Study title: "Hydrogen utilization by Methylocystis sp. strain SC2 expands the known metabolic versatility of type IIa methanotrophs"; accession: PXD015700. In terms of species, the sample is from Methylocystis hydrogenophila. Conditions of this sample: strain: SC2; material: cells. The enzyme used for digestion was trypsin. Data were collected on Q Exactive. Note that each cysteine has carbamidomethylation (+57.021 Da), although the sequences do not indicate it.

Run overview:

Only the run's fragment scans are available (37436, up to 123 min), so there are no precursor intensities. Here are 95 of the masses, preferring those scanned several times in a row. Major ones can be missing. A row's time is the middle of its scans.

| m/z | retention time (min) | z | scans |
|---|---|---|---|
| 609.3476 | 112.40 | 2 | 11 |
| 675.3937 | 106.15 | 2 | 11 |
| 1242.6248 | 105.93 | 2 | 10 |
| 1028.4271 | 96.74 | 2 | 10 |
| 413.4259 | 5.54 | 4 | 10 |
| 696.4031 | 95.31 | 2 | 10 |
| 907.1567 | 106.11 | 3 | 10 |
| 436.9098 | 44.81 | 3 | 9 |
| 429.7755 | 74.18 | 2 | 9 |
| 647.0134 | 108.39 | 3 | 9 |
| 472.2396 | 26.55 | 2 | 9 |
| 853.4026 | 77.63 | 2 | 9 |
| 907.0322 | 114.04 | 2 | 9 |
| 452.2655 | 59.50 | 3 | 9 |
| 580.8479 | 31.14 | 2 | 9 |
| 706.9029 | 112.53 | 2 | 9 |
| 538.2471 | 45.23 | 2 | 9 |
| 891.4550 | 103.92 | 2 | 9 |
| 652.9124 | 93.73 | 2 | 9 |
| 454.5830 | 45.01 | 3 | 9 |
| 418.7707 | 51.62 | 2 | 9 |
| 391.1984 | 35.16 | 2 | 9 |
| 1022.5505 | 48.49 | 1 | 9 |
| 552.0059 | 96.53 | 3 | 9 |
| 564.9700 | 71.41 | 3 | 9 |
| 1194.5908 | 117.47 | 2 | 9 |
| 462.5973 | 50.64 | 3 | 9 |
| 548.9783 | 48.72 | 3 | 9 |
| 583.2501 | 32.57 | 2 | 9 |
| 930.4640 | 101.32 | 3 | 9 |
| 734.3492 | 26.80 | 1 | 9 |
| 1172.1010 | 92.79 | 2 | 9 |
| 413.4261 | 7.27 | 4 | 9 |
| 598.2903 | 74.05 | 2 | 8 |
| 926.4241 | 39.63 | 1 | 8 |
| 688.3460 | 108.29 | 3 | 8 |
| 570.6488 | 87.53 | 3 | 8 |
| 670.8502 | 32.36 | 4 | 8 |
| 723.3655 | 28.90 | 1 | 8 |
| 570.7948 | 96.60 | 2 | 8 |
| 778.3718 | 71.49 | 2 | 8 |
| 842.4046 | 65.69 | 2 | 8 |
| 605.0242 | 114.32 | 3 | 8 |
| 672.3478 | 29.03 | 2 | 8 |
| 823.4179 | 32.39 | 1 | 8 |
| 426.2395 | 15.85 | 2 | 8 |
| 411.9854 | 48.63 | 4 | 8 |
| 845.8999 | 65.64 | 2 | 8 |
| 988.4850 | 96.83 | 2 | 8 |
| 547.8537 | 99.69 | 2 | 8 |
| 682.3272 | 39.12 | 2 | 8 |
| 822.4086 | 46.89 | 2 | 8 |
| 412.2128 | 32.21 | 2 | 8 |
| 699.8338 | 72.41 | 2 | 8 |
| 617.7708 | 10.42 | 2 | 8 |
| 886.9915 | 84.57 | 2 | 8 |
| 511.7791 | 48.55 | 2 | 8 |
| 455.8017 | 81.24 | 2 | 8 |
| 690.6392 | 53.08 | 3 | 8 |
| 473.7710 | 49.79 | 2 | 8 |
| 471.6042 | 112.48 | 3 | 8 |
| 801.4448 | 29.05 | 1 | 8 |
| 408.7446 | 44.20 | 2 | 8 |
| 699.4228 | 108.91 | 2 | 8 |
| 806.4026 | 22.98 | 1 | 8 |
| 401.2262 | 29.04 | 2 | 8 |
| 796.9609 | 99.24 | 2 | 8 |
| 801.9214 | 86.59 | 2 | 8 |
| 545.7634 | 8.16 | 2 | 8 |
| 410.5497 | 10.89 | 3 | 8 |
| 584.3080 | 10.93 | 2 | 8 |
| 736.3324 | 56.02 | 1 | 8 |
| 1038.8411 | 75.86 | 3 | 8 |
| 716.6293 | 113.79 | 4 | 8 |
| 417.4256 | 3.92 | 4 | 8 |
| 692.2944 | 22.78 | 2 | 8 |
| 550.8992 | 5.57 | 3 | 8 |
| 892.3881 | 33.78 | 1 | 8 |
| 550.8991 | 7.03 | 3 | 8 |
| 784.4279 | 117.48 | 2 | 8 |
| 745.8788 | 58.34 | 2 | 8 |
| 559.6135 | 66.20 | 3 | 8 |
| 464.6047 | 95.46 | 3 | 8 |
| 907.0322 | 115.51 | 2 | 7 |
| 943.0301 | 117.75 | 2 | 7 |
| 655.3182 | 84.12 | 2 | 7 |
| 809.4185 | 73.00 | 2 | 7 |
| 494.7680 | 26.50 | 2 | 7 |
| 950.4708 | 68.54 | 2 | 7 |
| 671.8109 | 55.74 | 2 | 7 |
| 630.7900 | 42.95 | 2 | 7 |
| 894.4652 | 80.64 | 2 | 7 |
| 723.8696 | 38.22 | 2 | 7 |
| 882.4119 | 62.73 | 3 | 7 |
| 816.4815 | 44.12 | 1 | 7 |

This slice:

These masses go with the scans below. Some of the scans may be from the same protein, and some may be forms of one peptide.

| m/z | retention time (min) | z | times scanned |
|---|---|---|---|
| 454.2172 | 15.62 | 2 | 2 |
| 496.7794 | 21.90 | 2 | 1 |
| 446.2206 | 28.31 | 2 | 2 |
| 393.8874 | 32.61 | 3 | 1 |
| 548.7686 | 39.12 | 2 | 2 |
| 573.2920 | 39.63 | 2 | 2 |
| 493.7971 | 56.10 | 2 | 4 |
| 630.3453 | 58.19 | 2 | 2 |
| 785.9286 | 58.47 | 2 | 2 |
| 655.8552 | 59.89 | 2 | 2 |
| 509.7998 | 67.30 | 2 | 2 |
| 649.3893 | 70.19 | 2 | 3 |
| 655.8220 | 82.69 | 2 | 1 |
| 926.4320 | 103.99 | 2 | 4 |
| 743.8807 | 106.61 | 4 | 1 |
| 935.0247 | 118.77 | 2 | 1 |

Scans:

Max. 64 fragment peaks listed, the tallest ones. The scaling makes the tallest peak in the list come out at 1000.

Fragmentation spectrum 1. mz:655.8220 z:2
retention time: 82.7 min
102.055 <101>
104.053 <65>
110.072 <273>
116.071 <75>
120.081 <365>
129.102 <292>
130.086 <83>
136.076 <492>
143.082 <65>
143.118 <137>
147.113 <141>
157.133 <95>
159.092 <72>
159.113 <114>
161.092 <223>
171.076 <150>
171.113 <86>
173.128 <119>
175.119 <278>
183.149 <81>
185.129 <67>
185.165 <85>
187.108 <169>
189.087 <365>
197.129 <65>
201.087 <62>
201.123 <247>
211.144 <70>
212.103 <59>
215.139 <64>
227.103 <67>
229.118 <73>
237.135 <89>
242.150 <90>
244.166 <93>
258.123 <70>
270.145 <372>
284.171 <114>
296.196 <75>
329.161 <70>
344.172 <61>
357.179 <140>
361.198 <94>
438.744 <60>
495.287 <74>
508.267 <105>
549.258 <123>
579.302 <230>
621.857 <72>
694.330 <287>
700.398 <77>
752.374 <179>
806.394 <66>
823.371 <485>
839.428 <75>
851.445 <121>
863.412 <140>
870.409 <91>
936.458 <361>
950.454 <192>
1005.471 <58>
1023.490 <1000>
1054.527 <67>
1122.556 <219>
Top hit: TSVSLEDAFWR - very high
Fragment matches: 175.119 [y1 +R] | 361.198 [y2 +W] | 508.267 [y3 +F] | 579.302 [y4 +A] | 694.330 [y5 +D] | 823.371 [y6 +E] | 936.458 [y7 +L] | 1023.490 [y8 +S] | 1122.556 [y9 +V] | 189.087 [b2 +TS] | 950.454 [b9] | 344.172 [y2-NH3] | 1005.471 [y8-H2O] | 171.076 [b2-H2O] | 270.145 [b3-H2O] | 357.179 [b4-H2O] | 161.092 [a2] | 159.113 [internal SV-CO] | 173.128 [internal SL-CO] | 187.108 [internal SV] | 201.123 [internal SL] | 102.055 [imm E] | 120.081 [imm F] | 159.092 [imm W]

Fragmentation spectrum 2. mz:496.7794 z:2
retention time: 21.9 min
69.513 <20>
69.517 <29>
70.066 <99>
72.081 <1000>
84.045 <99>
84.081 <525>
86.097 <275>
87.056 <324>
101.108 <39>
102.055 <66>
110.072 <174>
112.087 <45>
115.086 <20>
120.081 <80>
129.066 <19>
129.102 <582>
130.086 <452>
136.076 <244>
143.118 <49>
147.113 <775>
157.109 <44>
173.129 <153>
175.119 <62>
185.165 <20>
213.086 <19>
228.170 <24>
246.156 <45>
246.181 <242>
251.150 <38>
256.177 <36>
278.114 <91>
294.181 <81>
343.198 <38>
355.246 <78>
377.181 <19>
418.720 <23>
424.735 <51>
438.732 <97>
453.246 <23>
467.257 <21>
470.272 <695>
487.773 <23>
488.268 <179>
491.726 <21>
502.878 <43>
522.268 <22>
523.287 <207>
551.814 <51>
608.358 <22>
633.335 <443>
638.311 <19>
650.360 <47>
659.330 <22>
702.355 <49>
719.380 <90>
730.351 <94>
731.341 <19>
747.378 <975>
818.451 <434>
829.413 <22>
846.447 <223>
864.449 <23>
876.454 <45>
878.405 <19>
Top hit: RVVDYNVK - very high
Fragment matches: 147.113 [y1 +K] | 246.181 [y2 +V] | 523.287 [y4 +YN] | 638.311 [y5 +D] | 256.177 [b2 +RV] | 355.246 [b3 +V] | 470.272 [b4 +D] | 633.335 [b5 +Y] | 747.378 [b6 +N] | 846.447 [b7 +V] | 129.102 [y1-H2O] | 130.086 [y1-NH3] | 228.170 [y2-H2O] | 343.198 [y3-NH3] | 453.246 [b4-NH3] | 730.351 [b6-NH3] | 829.413 [b7-NH3] | 719.380 [a6] | 818.451 [a7] | 487.773 [prec-H2O(2+)] | 488.268 [prec-NH3(2+)] | 278.114 [internal YN] | 377.181 [internal YNV] | 72.081 [imm V] | 84.081 [imm K-NH3] | 87.056 [imm N] | 101.108 [imm K] | 112.087 [imm R-NH3] | 136.076 [imm Y]

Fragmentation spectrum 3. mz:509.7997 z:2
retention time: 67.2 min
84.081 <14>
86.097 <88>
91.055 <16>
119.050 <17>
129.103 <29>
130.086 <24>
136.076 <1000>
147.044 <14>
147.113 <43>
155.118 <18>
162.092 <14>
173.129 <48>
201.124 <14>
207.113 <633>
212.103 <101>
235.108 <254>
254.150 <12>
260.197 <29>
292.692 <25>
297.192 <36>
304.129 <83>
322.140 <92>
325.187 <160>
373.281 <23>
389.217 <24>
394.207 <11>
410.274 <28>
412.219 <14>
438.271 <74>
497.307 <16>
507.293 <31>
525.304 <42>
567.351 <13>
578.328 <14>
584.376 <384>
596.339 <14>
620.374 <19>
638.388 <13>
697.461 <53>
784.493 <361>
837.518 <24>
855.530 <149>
Top hit: YASLPNIIK - very high
Fragment matches: 147.113 [y1 +K] | 260.197 [y2 +I] | 373.281 [y3 +I] | 584.376 [y5 +PN] | 292.692 [y5(2+)] | 697.461 [y6 +L] | 784.493 [y7 +S] | 855.530 [y8 +A] | 235.108 [b2 +YA] | 322.140 [b3 +S] | 129.103 [y1-H2O] | 130.086 [y1-NH3] | 567.351 [y5-NH3] | 837.518 [y8-H2O] | 304.129 [b3-H2O] | 207.113 [a2] | 173.129 [internal SL-CO] | 201.124 [internal SL] | 212.103 [internal PN] | 325.187 [internal LPN] | 412.219 [internal SLPN] | 438.271 [internal LPNI] | 84.081 [imm K-NH3] | 86.097 [imm L/I] | 136.076 [imm Y]

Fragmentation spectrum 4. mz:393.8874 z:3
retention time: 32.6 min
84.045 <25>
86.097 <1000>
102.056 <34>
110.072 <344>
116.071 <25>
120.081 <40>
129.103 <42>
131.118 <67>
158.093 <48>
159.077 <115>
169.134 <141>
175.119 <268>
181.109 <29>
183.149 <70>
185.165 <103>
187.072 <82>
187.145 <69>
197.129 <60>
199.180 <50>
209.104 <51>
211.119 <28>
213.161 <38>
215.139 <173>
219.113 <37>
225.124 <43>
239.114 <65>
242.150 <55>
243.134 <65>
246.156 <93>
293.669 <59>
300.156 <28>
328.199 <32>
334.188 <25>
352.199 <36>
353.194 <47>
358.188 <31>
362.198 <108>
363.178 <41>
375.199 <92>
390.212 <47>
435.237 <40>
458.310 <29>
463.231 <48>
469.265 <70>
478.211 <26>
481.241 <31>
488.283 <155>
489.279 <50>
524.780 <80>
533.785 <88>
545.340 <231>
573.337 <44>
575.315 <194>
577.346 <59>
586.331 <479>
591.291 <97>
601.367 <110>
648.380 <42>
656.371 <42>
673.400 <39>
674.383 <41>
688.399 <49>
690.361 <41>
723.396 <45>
Top hit: IELTHPVASGR - very high
Fragment matches: 175.119 [y1 +R] | 390.212 [y4 +ASG] | 489.279 [y5 +V] | 586.331 [y6 +P] | 293.669 [y6(2+)] | 723.396 [y7 +H] | 362.198 [y7(2+)] | 469.265 [y9(2+) +LT] | 533.785 [y10(2+) +E] | 243.134 [b2 +IE] | 158.093 [y1-NH3] | 353.194 [y7-H2O(2+)] | 524.780 [y10-H2O(2+)] | 225.124 [b2-H2O] | 215.139 [a2] | 159.077 [internal AS] | 169.134 [internal PV-CO] | 197.129 [internal PV] | 211.119 [internal TH-CO] | 239.114 [internal TH] | 334.188 [internal HPV] | 352.199 [internal LTH] | 435.237 [internal THPV] | 481.241 [internal ELTH] | 84.045 [imm E-H2O] | 86.097 [imm L/I] | 102.056 [imm E] | 110.072 [imm H]

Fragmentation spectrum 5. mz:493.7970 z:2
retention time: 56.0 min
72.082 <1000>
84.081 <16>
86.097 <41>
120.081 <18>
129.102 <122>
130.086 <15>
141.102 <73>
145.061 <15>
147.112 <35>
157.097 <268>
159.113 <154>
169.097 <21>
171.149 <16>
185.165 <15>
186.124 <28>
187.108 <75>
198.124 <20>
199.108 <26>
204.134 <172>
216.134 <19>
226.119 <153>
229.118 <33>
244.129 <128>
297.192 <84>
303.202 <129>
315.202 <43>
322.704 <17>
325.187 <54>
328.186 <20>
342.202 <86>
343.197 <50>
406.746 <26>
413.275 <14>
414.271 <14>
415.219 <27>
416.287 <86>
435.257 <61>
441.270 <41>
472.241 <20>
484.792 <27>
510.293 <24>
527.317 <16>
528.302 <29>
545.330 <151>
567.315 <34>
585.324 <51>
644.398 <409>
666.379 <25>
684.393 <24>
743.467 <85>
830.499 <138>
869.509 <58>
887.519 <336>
Top hit: VGSVVELVGK - very high
Fragment matches: 147.112 [y1 +K] | 204.134 [y2 +G] | 303.202 [y3 +V] | 416.287 [y4 +L] | 545.330 [y5 +E] | 644.398 [y6 +V] | 322.704 [y6(2+)] | 743.467 [y7 +V] | 830.499 [y8 +S] | 887.519 [y9 +G] | 157.097 [b2 +VG] | 244.129 [b3 +S] | 343.197 [b4 +V] | 684.393 [b7 +VEL] | 130.086 [y1-NH3] | 186.124 [y2-H2O] | 187.108 [y2-NH3] | 527.317 [y5-H2O] | 528.302 [y5-NH3] | 406.746 [y8-H2O(2+)] | 869.509 [y9-H2O] | 435.257 [y9-H2O(2+)] | 226.119 [b3-H2O] | 325.187 [b4-H2O] | 666.379 [b7-H2O] | 129.102 [a2] | 216.134 [a3] | 315.202 [a4] | 484.792 [prec-H2O(2+)] | 145.061 [internal GS] | 229.118 [internal VE] | 328.186 [internal VVE] | 342.202 [internal VEL] | 415.219 [internal SVVE] | 441.270 [internal VVEL] | 72.082 [imm V] | 84.081 [imm K-NH3] | 86.097 [imm L/I]

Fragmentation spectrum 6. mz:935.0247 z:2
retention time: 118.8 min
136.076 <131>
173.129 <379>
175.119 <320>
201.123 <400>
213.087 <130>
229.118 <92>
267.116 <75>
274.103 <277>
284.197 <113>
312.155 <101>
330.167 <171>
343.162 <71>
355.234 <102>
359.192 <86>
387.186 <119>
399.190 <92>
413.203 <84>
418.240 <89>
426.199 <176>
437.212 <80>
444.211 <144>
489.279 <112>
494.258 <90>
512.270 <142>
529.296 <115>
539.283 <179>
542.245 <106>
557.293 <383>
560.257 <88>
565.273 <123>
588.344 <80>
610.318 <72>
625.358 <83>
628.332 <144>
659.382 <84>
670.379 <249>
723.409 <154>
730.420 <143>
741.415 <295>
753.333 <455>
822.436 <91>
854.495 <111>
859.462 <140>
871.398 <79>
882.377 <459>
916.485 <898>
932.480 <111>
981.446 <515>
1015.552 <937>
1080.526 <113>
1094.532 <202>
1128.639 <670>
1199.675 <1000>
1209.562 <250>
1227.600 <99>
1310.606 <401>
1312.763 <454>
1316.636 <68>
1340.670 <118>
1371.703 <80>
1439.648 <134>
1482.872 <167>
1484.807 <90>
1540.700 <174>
Top hit: no peptide assigned

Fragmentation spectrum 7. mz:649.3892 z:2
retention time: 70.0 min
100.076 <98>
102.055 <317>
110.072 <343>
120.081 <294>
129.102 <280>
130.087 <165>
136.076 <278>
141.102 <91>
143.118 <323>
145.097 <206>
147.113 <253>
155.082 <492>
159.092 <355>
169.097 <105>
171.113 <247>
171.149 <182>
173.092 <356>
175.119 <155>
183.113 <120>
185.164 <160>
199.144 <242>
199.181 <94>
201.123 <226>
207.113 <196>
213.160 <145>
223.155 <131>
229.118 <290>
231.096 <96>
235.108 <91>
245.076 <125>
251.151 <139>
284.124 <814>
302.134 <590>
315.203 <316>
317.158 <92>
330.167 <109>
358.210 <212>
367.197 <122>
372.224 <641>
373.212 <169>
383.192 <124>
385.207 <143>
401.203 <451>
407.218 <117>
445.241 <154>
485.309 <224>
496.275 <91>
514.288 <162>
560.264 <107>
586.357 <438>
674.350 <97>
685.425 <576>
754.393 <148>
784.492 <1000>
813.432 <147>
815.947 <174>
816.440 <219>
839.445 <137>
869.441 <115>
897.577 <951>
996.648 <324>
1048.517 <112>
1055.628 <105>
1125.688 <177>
Top hit: ATEVIVVTIGPAK - very high
Fragment matches: 147.113 [y1 +K] | 315.203 [y3 +PA] | 372.224 [y4 +G] | 485.309 [y5 +I] | 586.357 [y6 +T] | 685.425 [y7 +V] | 784.492 [y8 +V] | 897.577 [y9 +I] | 996.648 [y10 +V] | 1125.688 [y11 +E] | 173.092 [b2 +AT] | 302.134 [b3 +E] | 401.203 [b4 +V] | 514.288 [b5 +I] | 129.102 [y1-H2O] | 130.087 [y1-NH3] | 201.123 [y2-NH3] | 155.082 [b2-H2O] | 284.124 [b3-H2O] | 383.192 [b4-H2O] | 496.275 [b5-H2O] | 145.097 [a2] | 141.102 [internal PA-CO] | 143.118 [internal IG-CO] | 169.097 [internal PA] | 171.113 [internal IG] | 171.149 [internal VV-CO] | 185.164 [internal VI-CO] | 199.144 [internal VV] | 213.160 [internal VI] | 229.118 [internal EV] | 231.096 [internal TE] | 330.167 [internal TEV] | 102.055 [imm E]

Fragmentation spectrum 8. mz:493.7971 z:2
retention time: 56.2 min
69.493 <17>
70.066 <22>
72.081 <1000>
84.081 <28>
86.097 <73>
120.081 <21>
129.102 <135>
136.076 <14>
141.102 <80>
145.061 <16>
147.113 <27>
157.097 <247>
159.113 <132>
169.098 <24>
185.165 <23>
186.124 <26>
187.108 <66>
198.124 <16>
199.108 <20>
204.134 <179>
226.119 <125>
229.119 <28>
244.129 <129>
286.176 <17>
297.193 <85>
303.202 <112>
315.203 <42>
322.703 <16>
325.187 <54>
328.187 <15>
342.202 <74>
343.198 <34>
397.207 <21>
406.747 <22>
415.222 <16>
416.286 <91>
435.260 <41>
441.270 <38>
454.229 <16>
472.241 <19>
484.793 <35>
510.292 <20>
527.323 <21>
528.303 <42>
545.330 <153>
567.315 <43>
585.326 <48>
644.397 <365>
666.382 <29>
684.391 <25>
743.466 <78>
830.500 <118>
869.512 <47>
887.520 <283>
The same precursor as scan 5 and at about the same time. Shared peaks include that scan's y3, y4, y5, y6, y6(2+), y7, y8 and y9.
Top hit: VGSVVELVGK - very high
Fragment matches: 147.113 [y1 +K] | 204.134 [y2 +G] | 303.202 [y3 +V] | 416.286 [y4 +L] | 545.330 [y5 +E] | 644.397 [y6 +V] | 322.703 [y6(2+)] | 743.466 [y7 +V] | 830.500 [y8 +S] | 887.520 [y9 +G] | 157.097 [b2 +VG] | 244.129 [b3 +S] | 343.198 [b4 +V] | 684.391 [b7 +VEL] | 186.124 [y2-H2O] | 187.108 [y2-NH3] | 286.176 [y3-NH3] | 527.323 [y5-H2O] | 528.303 [y5-NH3] | 406.747 [y8-H2O(2+)] | 869.512 [y9-H2O] | 435.260 [y9-H2O(2+)] | 226.119 [b3-H2O] | 325.187 [b4-H2O] | 666.382 [b7-H2O] | 129.102 [a2] | 315.203 [a4] | 484.793 [prec-H2O(2+)] | 145.061 [internal GS] | 229.119 [internal VE] | 328.187 [internal VVE] | 342.202 [internal VEL] | 415.222 [internal SVVE] | 441.270 [internal VVEL] | 72.081 [imm V] | 84.081 [imm K-NH3] | 86.097 [imm L/I]

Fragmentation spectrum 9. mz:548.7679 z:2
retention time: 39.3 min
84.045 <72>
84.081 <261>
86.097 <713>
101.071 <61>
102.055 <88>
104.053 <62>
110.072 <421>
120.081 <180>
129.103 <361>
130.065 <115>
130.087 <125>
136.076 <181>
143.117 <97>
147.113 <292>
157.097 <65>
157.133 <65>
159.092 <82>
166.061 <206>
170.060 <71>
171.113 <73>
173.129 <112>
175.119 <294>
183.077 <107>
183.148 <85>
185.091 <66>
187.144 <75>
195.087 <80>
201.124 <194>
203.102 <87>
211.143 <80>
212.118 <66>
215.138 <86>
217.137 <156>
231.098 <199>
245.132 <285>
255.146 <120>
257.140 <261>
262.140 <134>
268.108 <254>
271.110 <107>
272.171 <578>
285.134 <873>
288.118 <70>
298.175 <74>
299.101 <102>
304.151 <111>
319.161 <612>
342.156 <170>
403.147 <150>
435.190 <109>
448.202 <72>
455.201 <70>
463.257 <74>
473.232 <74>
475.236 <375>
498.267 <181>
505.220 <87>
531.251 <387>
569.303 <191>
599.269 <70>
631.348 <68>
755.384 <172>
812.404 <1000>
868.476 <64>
Top hit: FHGWAPEPR - very high
Fragment matches: 175.119 [y1 +R] | 272.171 [y2 +P] | 498.267 [y4 +PE] | 569.303 [y5 +A] | 755.384 [y6 +W] | 812.404 [y7 +G] | 475.236 [y8(2+) +H] | 285.134 [b2 +FH] | 342.156 [b3 +G] | 599.269 [b5 +WA] | 255.146 [y2-NH3] | 257.140 [a2] | 195.087 [internal HG] | 84.045 [imm E-H2O] | 102.055 [imm E] | 110.072 [imm H] | 120.081 [imm F] | 159.092 [imm W]

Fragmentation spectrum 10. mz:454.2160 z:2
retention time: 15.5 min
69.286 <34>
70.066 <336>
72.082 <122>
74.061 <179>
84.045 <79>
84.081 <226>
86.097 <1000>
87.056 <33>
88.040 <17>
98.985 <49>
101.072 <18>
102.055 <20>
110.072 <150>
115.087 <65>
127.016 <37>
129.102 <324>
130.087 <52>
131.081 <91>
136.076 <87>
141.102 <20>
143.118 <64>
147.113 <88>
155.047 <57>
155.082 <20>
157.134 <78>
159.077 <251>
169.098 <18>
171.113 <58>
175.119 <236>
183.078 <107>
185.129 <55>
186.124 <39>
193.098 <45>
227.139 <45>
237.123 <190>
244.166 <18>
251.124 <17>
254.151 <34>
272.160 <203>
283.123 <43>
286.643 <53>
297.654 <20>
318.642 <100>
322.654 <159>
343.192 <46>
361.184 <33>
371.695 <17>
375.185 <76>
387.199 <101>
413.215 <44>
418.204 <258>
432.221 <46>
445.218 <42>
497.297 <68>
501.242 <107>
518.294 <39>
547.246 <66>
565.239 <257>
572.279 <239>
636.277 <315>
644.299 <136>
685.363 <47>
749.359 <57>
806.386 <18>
Top hit: TGLAM[+15.9949]GADR - very high
Fragment matches: 175.119 [y1 +R] | 361.184 [y3 +AD] | 418.204 [y4 +G] | 565.239 [y5 +M[+15.9949]] | 283.123 [y5(2+)] | 636.277 [y6 +A] | 318.642 [y6(2+)] | 749.359 [y7 +L] | 375.185 [y7(2+)] | 806.386 [y8 +G] | 159.077 [b2 +TG] | 272.160 [b3 +L] | 501.242 [y5-CH4SO] | 251.124 [y5-CH4SO(2+)] | 572.279 [y6-CH4SO] | 286.643 [y6-CH4SO(2+)] | 685.363 [y7-CH4SO] | 254.151 [b3-H2O] | 74.061 [a1] | 131.081 [a2] | 244.166 [a3] | 445.218 [prec-H2O(2+)] | 143.118 [internal GL-CO] | 157.134 [internal LA-CO] | 171.113 [internal GL] | 185.129 [internal LA] | 86.097 [imm L/I] | 88.040 [imm D]

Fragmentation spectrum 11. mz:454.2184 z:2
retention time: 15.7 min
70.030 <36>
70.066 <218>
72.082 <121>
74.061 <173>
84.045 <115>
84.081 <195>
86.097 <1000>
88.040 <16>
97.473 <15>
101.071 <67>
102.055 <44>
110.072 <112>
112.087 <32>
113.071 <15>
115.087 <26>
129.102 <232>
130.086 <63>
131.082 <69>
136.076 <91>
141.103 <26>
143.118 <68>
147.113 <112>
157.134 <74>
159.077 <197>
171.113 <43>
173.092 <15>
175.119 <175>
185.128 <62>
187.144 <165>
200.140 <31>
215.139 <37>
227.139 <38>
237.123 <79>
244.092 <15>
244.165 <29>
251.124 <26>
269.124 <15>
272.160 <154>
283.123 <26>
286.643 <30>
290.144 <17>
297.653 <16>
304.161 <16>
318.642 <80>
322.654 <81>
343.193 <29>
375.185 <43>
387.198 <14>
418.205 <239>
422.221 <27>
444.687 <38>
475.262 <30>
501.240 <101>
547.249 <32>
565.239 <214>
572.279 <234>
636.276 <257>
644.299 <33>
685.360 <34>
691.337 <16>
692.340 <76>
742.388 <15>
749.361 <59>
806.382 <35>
The same precursor as scan 10 and at about the same time. Shared peaks include scan 10's y4, y5, y5(2+), y6, y6(2+), y7, y7(2+) and y8.
Top hit: TGLAM[+15.9949]GADR - very high
Fragment matches: 175.119 [y1 +R] | 290.144 [y2 +D] | 418.205 [y4 +GA] | 565.239 [y5 +M[+15.9949]] | 283.123 [y5(2+)] | 636.276 [y6 +A] | 318.642 [y6(2+)] | 749.361 [y7 +L] | 375.185 [y7(2+)] | 806.382 [y8 +G] | 159.077 [b2 +TG] | 272.160 [b3 +L] | 343.193 [b4 +A] | 547.249 [b6 +M[+15.9949]G] | 501.240 [y5-CH4SO] | 251.124 [y5-CH4SO(2+)] | 572.279 [y6-CH4SO] | 286.643 [y6-CH4SO(2+)] | 685.360 [y7-CH4SO] | 742.388 [y8-CH4SO] | 74.061 [a1] | 131.082 [a2] | 244.165 [a3] | 422.221 [prec-CH4SO(2+)] | 143.118 [internal GL-CO] | 157.134 [internal LA-CO] | 171.113 [internal GL] | 185.128 [internal LA] | 244.092 [internal GAD] | 86.097 [imm L/I] | 88.040 [imm D] | 112.087 [imm R-NH3]

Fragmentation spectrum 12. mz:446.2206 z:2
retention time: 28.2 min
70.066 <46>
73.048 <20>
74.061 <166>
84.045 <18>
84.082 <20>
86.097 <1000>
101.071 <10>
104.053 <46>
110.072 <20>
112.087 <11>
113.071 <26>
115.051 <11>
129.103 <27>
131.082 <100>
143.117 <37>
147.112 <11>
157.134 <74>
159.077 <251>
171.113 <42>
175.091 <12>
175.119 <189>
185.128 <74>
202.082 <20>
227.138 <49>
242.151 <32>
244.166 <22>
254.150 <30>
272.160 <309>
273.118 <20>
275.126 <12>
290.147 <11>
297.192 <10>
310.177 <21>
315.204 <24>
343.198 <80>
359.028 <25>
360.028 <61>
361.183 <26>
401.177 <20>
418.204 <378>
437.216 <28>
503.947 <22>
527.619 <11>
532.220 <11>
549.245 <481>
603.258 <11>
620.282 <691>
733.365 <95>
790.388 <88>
Against scan 10, the neutral mass is about 15.99 Da lighter. The peaks in common include scan 10's b2, b3, y1, y3 and y4. Moved by the same mass, divided by the ion's charge: that scan's y5 to 549.245, y5(2+) to 275.126, y6 to 620.282, y7 to 733.365, y8 to 790.388.
Top hit: TGLAMGADR - very high
Fragment matches: 175.119 [y1 +R] | 290.147 [y2 +D] | 361.183 [y3 +A] | 418.204 [y4 +G] | 549.245 [y5 +M] | 275.126 [y5(2+)] | 620.282 [y6 +A] | 733.365 [y7 +L] | 790.388 [y8 +G] | 159.077 [b2 +TG] | 272.160 [b3 +L] | 343.198 [b4 +A] | 273.118 [y2-NH3] | 401.177 [y4-NH3] | 532.220 [y5-NH3] | 603.258 [y6-NH3] | 254.150 [b3-H2O] | 74.061 [a1] | 131.082 [a2] | 244.166 [a3] | 315.204 [a4] | 437.216 [prec-H2O(2+)] | 143.117 [internal GL-CO] | 157.134 [internal LA-CO] | 171.113 [internal GL] | 185.128 [internal LA] | 242.151 [internal GLA] | 86.097 [imm L/I] | 104.053 [imm M] | 112.087 [imm R-NH3]

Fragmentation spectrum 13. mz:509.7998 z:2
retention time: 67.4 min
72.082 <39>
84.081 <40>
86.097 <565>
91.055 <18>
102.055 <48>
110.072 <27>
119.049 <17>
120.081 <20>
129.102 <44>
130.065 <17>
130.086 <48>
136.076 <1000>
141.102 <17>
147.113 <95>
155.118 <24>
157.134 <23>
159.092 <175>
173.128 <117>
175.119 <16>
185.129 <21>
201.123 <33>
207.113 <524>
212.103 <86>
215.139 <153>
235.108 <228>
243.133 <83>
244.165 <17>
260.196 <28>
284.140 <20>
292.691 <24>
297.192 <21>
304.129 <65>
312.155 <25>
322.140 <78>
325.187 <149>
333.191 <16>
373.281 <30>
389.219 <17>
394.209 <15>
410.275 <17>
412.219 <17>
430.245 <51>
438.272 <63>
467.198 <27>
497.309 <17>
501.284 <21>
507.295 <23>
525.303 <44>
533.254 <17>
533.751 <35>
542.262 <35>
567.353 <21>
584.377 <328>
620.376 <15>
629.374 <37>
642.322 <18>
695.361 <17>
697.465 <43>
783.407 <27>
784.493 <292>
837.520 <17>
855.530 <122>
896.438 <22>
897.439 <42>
Same precursor as scan 3 and at about the same time. The peaks in common include that scan's y1, y2, y3, y5, y5(2+), y6, y7 and y8.
Top hit: YASLPNIIK - very high
Fragment matches: 147.113 [y1 +K] | 260.196 [y2 +I] | 373.281 [y3 +I] | 244.165 [y4(2+) +N] | 584.377 [y5 +P] | 292.691 [y5(2+)] | 697.465 [y6 +L] | 784.493 [y7 +S] | 855.530 [y8 +A] | 235.108 [b2 +YA] | 322.140 [b3 +S] | 129.102 [y1-H2O] | 130.086 [y1-NH3] | 567.353 [y5-NH3] | 837.520 [y8-H2O] | 304.129 [b3-H2O] | 207.113 [a2] | 501.284 [prec-NH3(2+)] | 173.128 [internal SL-CO] | 201.123 [internal SL] | 212.103 [internal PN] | 325.187 [internal LPN] | 412.219 [internal SLPN] | 438.272 [internal LPNI] | 84.081 [imm K-NH3] | 86.097 [imm L/I] | 136.076 [imm Y]

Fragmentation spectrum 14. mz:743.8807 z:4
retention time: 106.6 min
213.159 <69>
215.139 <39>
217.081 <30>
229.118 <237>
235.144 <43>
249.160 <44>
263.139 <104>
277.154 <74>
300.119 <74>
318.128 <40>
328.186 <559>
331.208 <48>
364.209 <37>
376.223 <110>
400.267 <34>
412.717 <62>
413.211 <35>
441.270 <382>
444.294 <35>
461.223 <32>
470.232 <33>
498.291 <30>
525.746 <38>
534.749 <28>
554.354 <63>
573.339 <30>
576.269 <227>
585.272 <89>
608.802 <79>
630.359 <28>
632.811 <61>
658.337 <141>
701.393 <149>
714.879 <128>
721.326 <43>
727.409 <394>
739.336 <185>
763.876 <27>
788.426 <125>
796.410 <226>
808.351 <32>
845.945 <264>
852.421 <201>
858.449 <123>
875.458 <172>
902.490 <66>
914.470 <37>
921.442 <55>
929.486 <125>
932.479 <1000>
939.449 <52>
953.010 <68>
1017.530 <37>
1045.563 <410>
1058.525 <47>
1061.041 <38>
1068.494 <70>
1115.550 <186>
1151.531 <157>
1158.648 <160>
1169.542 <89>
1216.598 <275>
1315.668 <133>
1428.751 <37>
Top hit: unknown
Several fragments fit a peptide of similar m/z: DIVLIGSSGAELGVR/2 at m/z 743.41, with 229.118 [b2] | 328.186 [b3] | 331.208 [y3] | 441.270 [b4] | 444.294 [y4] | 554.354 [b5] | 573.339 [y5] | 701.393 [y7] | 788.426 [y8] | 875.458 [y9] | 932.479 [y10] | 1045.563 [y11] | 1158.648 [y12]

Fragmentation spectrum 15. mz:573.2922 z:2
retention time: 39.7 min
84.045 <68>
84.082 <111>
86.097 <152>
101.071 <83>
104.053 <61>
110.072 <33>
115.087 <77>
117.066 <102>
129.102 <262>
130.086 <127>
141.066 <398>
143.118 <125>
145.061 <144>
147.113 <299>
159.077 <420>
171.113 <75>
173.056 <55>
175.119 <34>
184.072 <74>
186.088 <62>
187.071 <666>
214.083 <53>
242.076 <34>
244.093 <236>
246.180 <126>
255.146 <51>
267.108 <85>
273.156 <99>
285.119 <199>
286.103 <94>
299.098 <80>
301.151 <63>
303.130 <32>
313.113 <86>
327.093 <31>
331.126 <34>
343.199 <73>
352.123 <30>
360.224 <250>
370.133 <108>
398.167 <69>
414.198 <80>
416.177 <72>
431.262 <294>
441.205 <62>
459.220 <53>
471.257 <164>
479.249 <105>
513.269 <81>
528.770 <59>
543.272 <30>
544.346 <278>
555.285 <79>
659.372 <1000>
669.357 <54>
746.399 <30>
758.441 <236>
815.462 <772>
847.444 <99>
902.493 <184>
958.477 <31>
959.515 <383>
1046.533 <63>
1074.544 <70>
Top hit: ADGSGVDLANVK - very high
Fragment matches: 147.113 [y1 +K] | 246.180 [y2 +V] | 360.224 [y3 +N] | 431.262 [y4 +A] | 544.346 [y5 +L] | 659.372 [y6 +D] | 758.441 [y7 +V] | 815.462 [y8 +G] | 902.493 [y9 +S] | 959.515 [y10 +G] | 1074.544 [y11 +D] | 187.071 [b2 +AD] | 244.093 [b3 +G] | 331.126 [b4 +S] | 129.102 [y1-H2O] | 130.086 [y1-NH3] | 343.199 [y3-NH3] | 471.257 [y10-H2O(2+)] | 528.770 [y11-H2O(2+)] | 313.113 [b4-H2O] | 370.133 [b5-H2O] | 159.077 [a2] | 303.130 [a4] | 117.066 [internal GS-CO] | 145.061 [internal GS] | 173.056 [internal DG] | 186.088 [internal AN] | 301.151 [internal GSGV] | 414.198 [internal DLAN] | 84.082 [imm K-NH3] | 86.097 [imm L/I]

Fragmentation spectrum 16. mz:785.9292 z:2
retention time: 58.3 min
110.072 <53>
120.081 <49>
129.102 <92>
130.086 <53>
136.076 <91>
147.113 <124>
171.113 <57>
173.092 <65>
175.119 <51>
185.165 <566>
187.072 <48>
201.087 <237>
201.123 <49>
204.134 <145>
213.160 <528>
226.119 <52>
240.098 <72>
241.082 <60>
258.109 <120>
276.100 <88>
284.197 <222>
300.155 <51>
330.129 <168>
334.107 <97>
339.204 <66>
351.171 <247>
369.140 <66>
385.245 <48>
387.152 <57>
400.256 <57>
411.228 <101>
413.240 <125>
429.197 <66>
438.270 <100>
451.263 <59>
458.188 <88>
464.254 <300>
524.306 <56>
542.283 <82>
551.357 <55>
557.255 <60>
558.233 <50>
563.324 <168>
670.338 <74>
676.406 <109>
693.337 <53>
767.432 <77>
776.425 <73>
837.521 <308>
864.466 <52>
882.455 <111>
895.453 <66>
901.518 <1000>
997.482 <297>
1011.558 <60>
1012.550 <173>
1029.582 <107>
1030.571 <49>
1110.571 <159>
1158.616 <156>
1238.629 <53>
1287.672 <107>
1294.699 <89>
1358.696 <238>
Top hit: IVAEEQPQLVIM[+15.9949]GK - very high
Fragment matches: 147.113 [y1 +K] | 204.134 [y2 +G] | 351.171 [y3 +M[+15.9949]] | 464.254 [y4 +I] | 563.324 [y5 +V] | 676.406 [y6 +L] | 901.518 [y8 +PQ] | 451.263 [y8(2+)] | 1029.582 [y9 +Q] | 1158.616 [y10 +E] | 1287.672 [y11 +E] | 1358.696 [y12 +A] | 213.160 [b2 +IV] | 284.197 [b3 +A] | 413.240 [b4 +E] | 542.283 [b5 +E] | 670.338 [b6 +Q] | 895.453 [b8 +PQ] | 129.102 [y1-H2O] | 130.086 [y1-NH3] | 400.256 [y4-CH4SO] | 837.521 [y8-CH4SO] | 1012.550 [y9-NH3] | 1294.699 [y12-CH4SO] | 185.165 [a2] | 385.245 [a4] | 171.113 [internal VA] | 173.092 [internal AE-CO] | 201.087 [internal AE] | 226.119 [internal QP] | 240.098 [internal EQ-H2O] | 258.109 [internal EQ] | 300.155 [internal VAE] | 330.129 [internal AEE] | 339.204 [internal PQL] | 369.140 [internal EEQ-H2O] | 387.152 [internal EEQ] | 429.197 [internal VAEE] | 438.270 [internal PQLV] | 458.188 [internal AEEQ] | 551.357 [internal PQLVI]

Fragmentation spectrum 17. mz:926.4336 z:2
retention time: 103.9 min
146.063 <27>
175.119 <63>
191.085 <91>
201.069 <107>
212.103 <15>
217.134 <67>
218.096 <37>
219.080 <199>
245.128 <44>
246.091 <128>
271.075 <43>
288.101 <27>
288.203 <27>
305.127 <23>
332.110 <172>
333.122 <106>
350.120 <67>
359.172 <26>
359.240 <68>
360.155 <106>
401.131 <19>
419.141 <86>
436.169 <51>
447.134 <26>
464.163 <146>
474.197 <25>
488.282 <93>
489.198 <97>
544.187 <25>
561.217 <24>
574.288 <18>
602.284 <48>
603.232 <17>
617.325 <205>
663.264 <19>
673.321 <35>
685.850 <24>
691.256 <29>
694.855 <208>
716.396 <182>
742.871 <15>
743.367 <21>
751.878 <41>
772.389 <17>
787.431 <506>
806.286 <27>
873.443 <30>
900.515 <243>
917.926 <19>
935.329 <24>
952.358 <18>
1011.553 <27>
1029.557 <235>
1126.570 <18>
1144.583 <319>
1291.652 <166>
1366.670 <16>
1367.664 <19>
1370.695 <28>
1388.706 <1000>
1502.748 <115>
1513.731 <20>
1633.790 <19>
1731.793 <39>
Top hit: MSMNPFDEIAVEEALR - very high
Fragment matches: 175.119 [y1 +R] | 288.203 [y2 +L] | 359.240 [y3 +A] | 488.282 [y4 +E] | 617.325 [y5 +E] | 716.396 [y6 +V] | 787.431 [y7 +A] | 900.515 [y8 +I] | 1029.557 [y9 +E] | 1144.583 [y10 +D] | 1291.652 [y11 +F] | 1388.706 [y12 +P] | 694.855 [y12(2+)] | 1502.748 [y13 +N] | 751.878 [y13(2+)] | 1633.790 [y14 +M] | 219.080 [b2 +MS] | 350.120 [b3 +M] | 464.163 [b4 +N] | 561.217 [b5 +P] | 952.358 [b8 +FDE] | 1011.553 [y9-H2O] | 1126.570 [y10-H2O] | 1370.695 [y12-H2O] | 685.850 [y12-H2O(2+)] | 742.871 [y13-H2O(2+)] | 743.367 [y13-NH3(2+)] | 201.069 [b2-H2O] | 332.110 [b3-H2O] | 447.134 [b4-NH3] | 544.187 [b5-NH3] | 691.256 [b6-NH3] | 806.286 [b7-NH3] | 935.329 [b8-NH3] | 191.085 [a2] | 436.169 [a4] | 917.926 [prec-NH3(2+)] | 212.103 [internal NP] | 217.134 [internal PF-CO] | 218.096 [internal MN-CO] | 245.128 [internal PF] | 246.091 [internal MN] | 333.122 [internal SMN] | 359.172 [internal NPF] | 360.155 [internal PFD] | 474.197 [internal NPFD] | 489.198 [internal PFDE] | 602.284 [internal PFDEI] | 673.321 [internal PFDEIA]

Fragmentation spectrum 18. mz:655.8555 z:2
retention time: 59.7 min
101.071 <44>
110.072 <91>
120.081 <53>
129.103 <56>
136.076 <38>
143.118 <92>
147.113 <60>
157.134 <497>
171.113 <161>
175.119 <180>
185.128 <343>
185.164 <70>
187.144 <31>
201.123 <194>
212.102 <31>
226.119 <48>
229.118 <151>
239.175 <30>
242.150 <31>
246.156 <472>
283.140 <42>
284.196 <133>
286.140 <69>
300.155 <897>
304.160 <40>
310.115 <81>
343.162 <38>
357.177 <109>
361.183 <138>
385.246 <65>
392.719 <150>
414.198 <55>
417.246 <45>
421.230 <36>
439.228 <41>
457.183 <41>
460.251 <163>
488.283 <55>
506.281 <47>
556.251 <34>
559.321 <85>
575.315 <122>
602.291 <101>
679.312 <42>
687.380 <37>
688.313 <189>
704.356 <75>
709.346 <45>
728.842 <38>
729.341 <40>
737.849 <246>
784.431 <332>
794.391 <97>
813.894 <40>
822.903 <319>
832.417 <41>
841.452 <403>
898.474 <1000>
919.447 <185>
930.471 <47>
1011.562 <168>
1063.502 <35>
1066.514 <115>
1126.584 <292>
Top hit: ALDLGGPQVVDAR - very high
Fragment matches: 175.119 [y1 +R] | 246.156 [y2 +A] | 361.183 [y3 +D] | 460.251 [y4 +V] | 559.321 [y5 +V] | 687.380 [y6 +Q] | 784.431 [y7 +P] | 392.719 [y7(2+)] | 841.452 [y8 +G] | 421.230 [y8(2+)] | 898.474 [y9 +G] | 1011.562 [y10 +L] | 506.281 [y10(2+)] | 1126.584 [y11 +D] | 185.128 [b2 +AL] | 300.155 [b3 +D] | 157.134 [a2] | 143.118 [internal LG-CO] | 171.113 [internal LG] | 201.123 [internal LD-CO] | 212.102 [internal GGP] | 226.119 [internal PQ] | 229.118 [internal LD] | 283.140 [internal GPQ] | 286.140 [internal DLG] | 343.162 [internal DLGG] | 101.071 [imm Q]

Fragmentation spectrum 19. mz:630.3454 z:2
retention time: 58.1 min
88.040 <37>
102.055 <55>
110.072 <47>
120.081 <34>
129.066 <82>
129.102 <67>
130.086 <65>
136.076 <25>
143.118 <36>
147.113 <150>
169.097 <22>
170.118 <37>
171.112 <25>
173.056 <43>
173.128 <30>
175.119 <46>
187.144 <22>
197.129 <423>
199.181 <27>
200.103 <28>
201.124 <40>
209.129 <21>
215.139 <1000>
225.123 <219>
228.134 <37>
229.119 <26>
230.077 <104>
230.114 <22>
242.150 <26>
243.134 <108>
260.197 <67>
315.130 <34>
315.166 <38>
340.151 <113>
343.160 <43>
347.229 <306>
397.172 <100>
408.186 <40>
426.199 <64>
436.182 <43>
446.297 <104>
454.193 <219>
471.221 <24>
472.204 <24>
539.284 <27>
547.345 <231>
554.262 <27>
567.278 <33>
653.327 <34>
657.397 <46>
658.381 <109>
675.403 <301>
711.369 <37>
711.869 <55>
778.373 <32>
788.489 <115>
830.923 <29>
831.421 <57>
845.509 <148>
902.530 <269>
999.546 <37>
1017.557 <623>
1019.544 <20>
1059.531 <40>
Top hit: EIDGGLQTVSLK - very high
Fragment matches: 147.113 [y1 +K] | 260.197 [y2 +L] | 347.229 [y3 +S] | 446.297 [y4 +V] | 547.345 [y5 +T] | 675.403 [y6 +Q] | 788.489 [y7 +L] | 845.509 [y8 +G] | 902.530 [y9 +G] | 1017.557 [y10 +D] | 243.134 [b2 +EI] | 472.204 [b5 +DGG] | 129.102 [y1-H2O] | 130.086 [y1-NH3] | 657.397 [y6-H2O] | 658.381 [y6-NH3] | 999.546 [y10-H2O] | 225.123 [b2-H2O] | 340.151 [b3-H2O] | 397.172 [b4-H2O] | 454.193 [b5-H2O] | 567.278 [b6-H2O] | 102.055 [a1] | 215.139 [a2] | 143.118 [internal GL-CO] | 171.112 [internal GL] | 173.056 [internal DG] | 173.128 [internal TV-CO] | 201.124 [internal TV] | 228.134 [internal GGL] | 229.119 [internal ID] | 230.077 [internal DGG] | 230.114 [internal QT] | 242.150 [internal LQ] | 343.160 [internal IDGG] | 88.040 [imm D]

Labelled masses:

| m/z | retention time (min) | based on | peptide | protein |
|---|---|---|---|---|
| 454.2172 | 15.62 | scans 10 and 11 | TGLAM[+15.9949]GADR | Electron transfer flavoprotein subunit beta (A0ABX6EHG5) |
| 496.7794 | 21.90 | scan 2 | RVVDYNVK | Electron transfer flavoprotein subunit beta (A0ABX6EHG5) |
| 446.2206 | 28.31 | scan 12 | TGLAMGADR | Electron transfer flavoprotein subunit beta (A0ABX6EHG5) |
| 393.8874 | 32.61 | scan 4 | IELTHPVASGR | rimP |
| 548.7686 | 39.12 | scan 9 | FHGWAPEPR | Sulfurtransferase (A0A3G8M4Q8) |
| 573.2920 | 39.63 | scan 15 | ADGSGVDLANVK | Electron transfer flavoprotein subunit beta (A0ABX6EHG5) |
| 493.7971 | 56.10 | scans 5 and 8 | VGSVVELVGK | Electron transfer flavoprotein subunit beta (A0ABX6EHG5) |
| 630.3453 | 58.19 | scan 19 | EIDGGLQTVSLK | Electron transfer flavoprotein subunit beta (A0ABX6EHG5) |
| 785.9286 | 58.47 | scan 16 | IVAEEQPQLVIM[+15.9949]GK | Electron transfer flavoprotein subunit beta (A0ABX6EHG5) |
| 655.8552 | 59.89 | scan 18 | ALDLGGPQVVDAR | Sulfurtransferase (A0A3G8M4Q8) |
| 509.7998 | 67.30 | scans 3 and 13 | YASLPNIIK | Electron transfer flavoprotein subunit beta (A0ABX6EHG5) |
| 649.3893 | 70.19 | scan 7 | ATEVIVVTIGPAK | Electron transfer flavoprotein subunit beta (A0ABX6EHG5) |
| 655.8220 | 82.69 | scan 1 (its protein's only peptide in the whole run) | TSVSLEDAFWR | Ribbon-helix-helix domain-containing protein (A0A9W6LQU0) (rests on one peptide) |
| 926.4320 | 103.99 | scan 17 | MSMNPFDEIAVEEALR | Electron transfer flavoprotein subunit beta (A0ABX6EHG5) |
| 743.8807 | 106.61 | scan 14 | unassigned | - |
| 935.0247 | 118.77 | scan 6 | unassigned | - |

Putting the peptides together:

- Scans 2, 3, 5, 7, 8, 10, 11, 12, 13, 15, 16, 17 and 19: 9 peptides of Electron transfer flavoprotein subunit beta (F7D13_09250, A0ABX6EHG5, Methylocystis rosea). These scans cover residues 9-16, 21-48, 55-67, 74-82, 104-117, 158-169, 185-193 and 232-241 of its 248 residues.
- Scans 9 and 18: 2 peptides of Sulfurtransferase (EHO51_09280, A0A3G8M4Q8, Methylocystis rosea). These scans cover residues 168-180 and 185-193 of its 290 residues.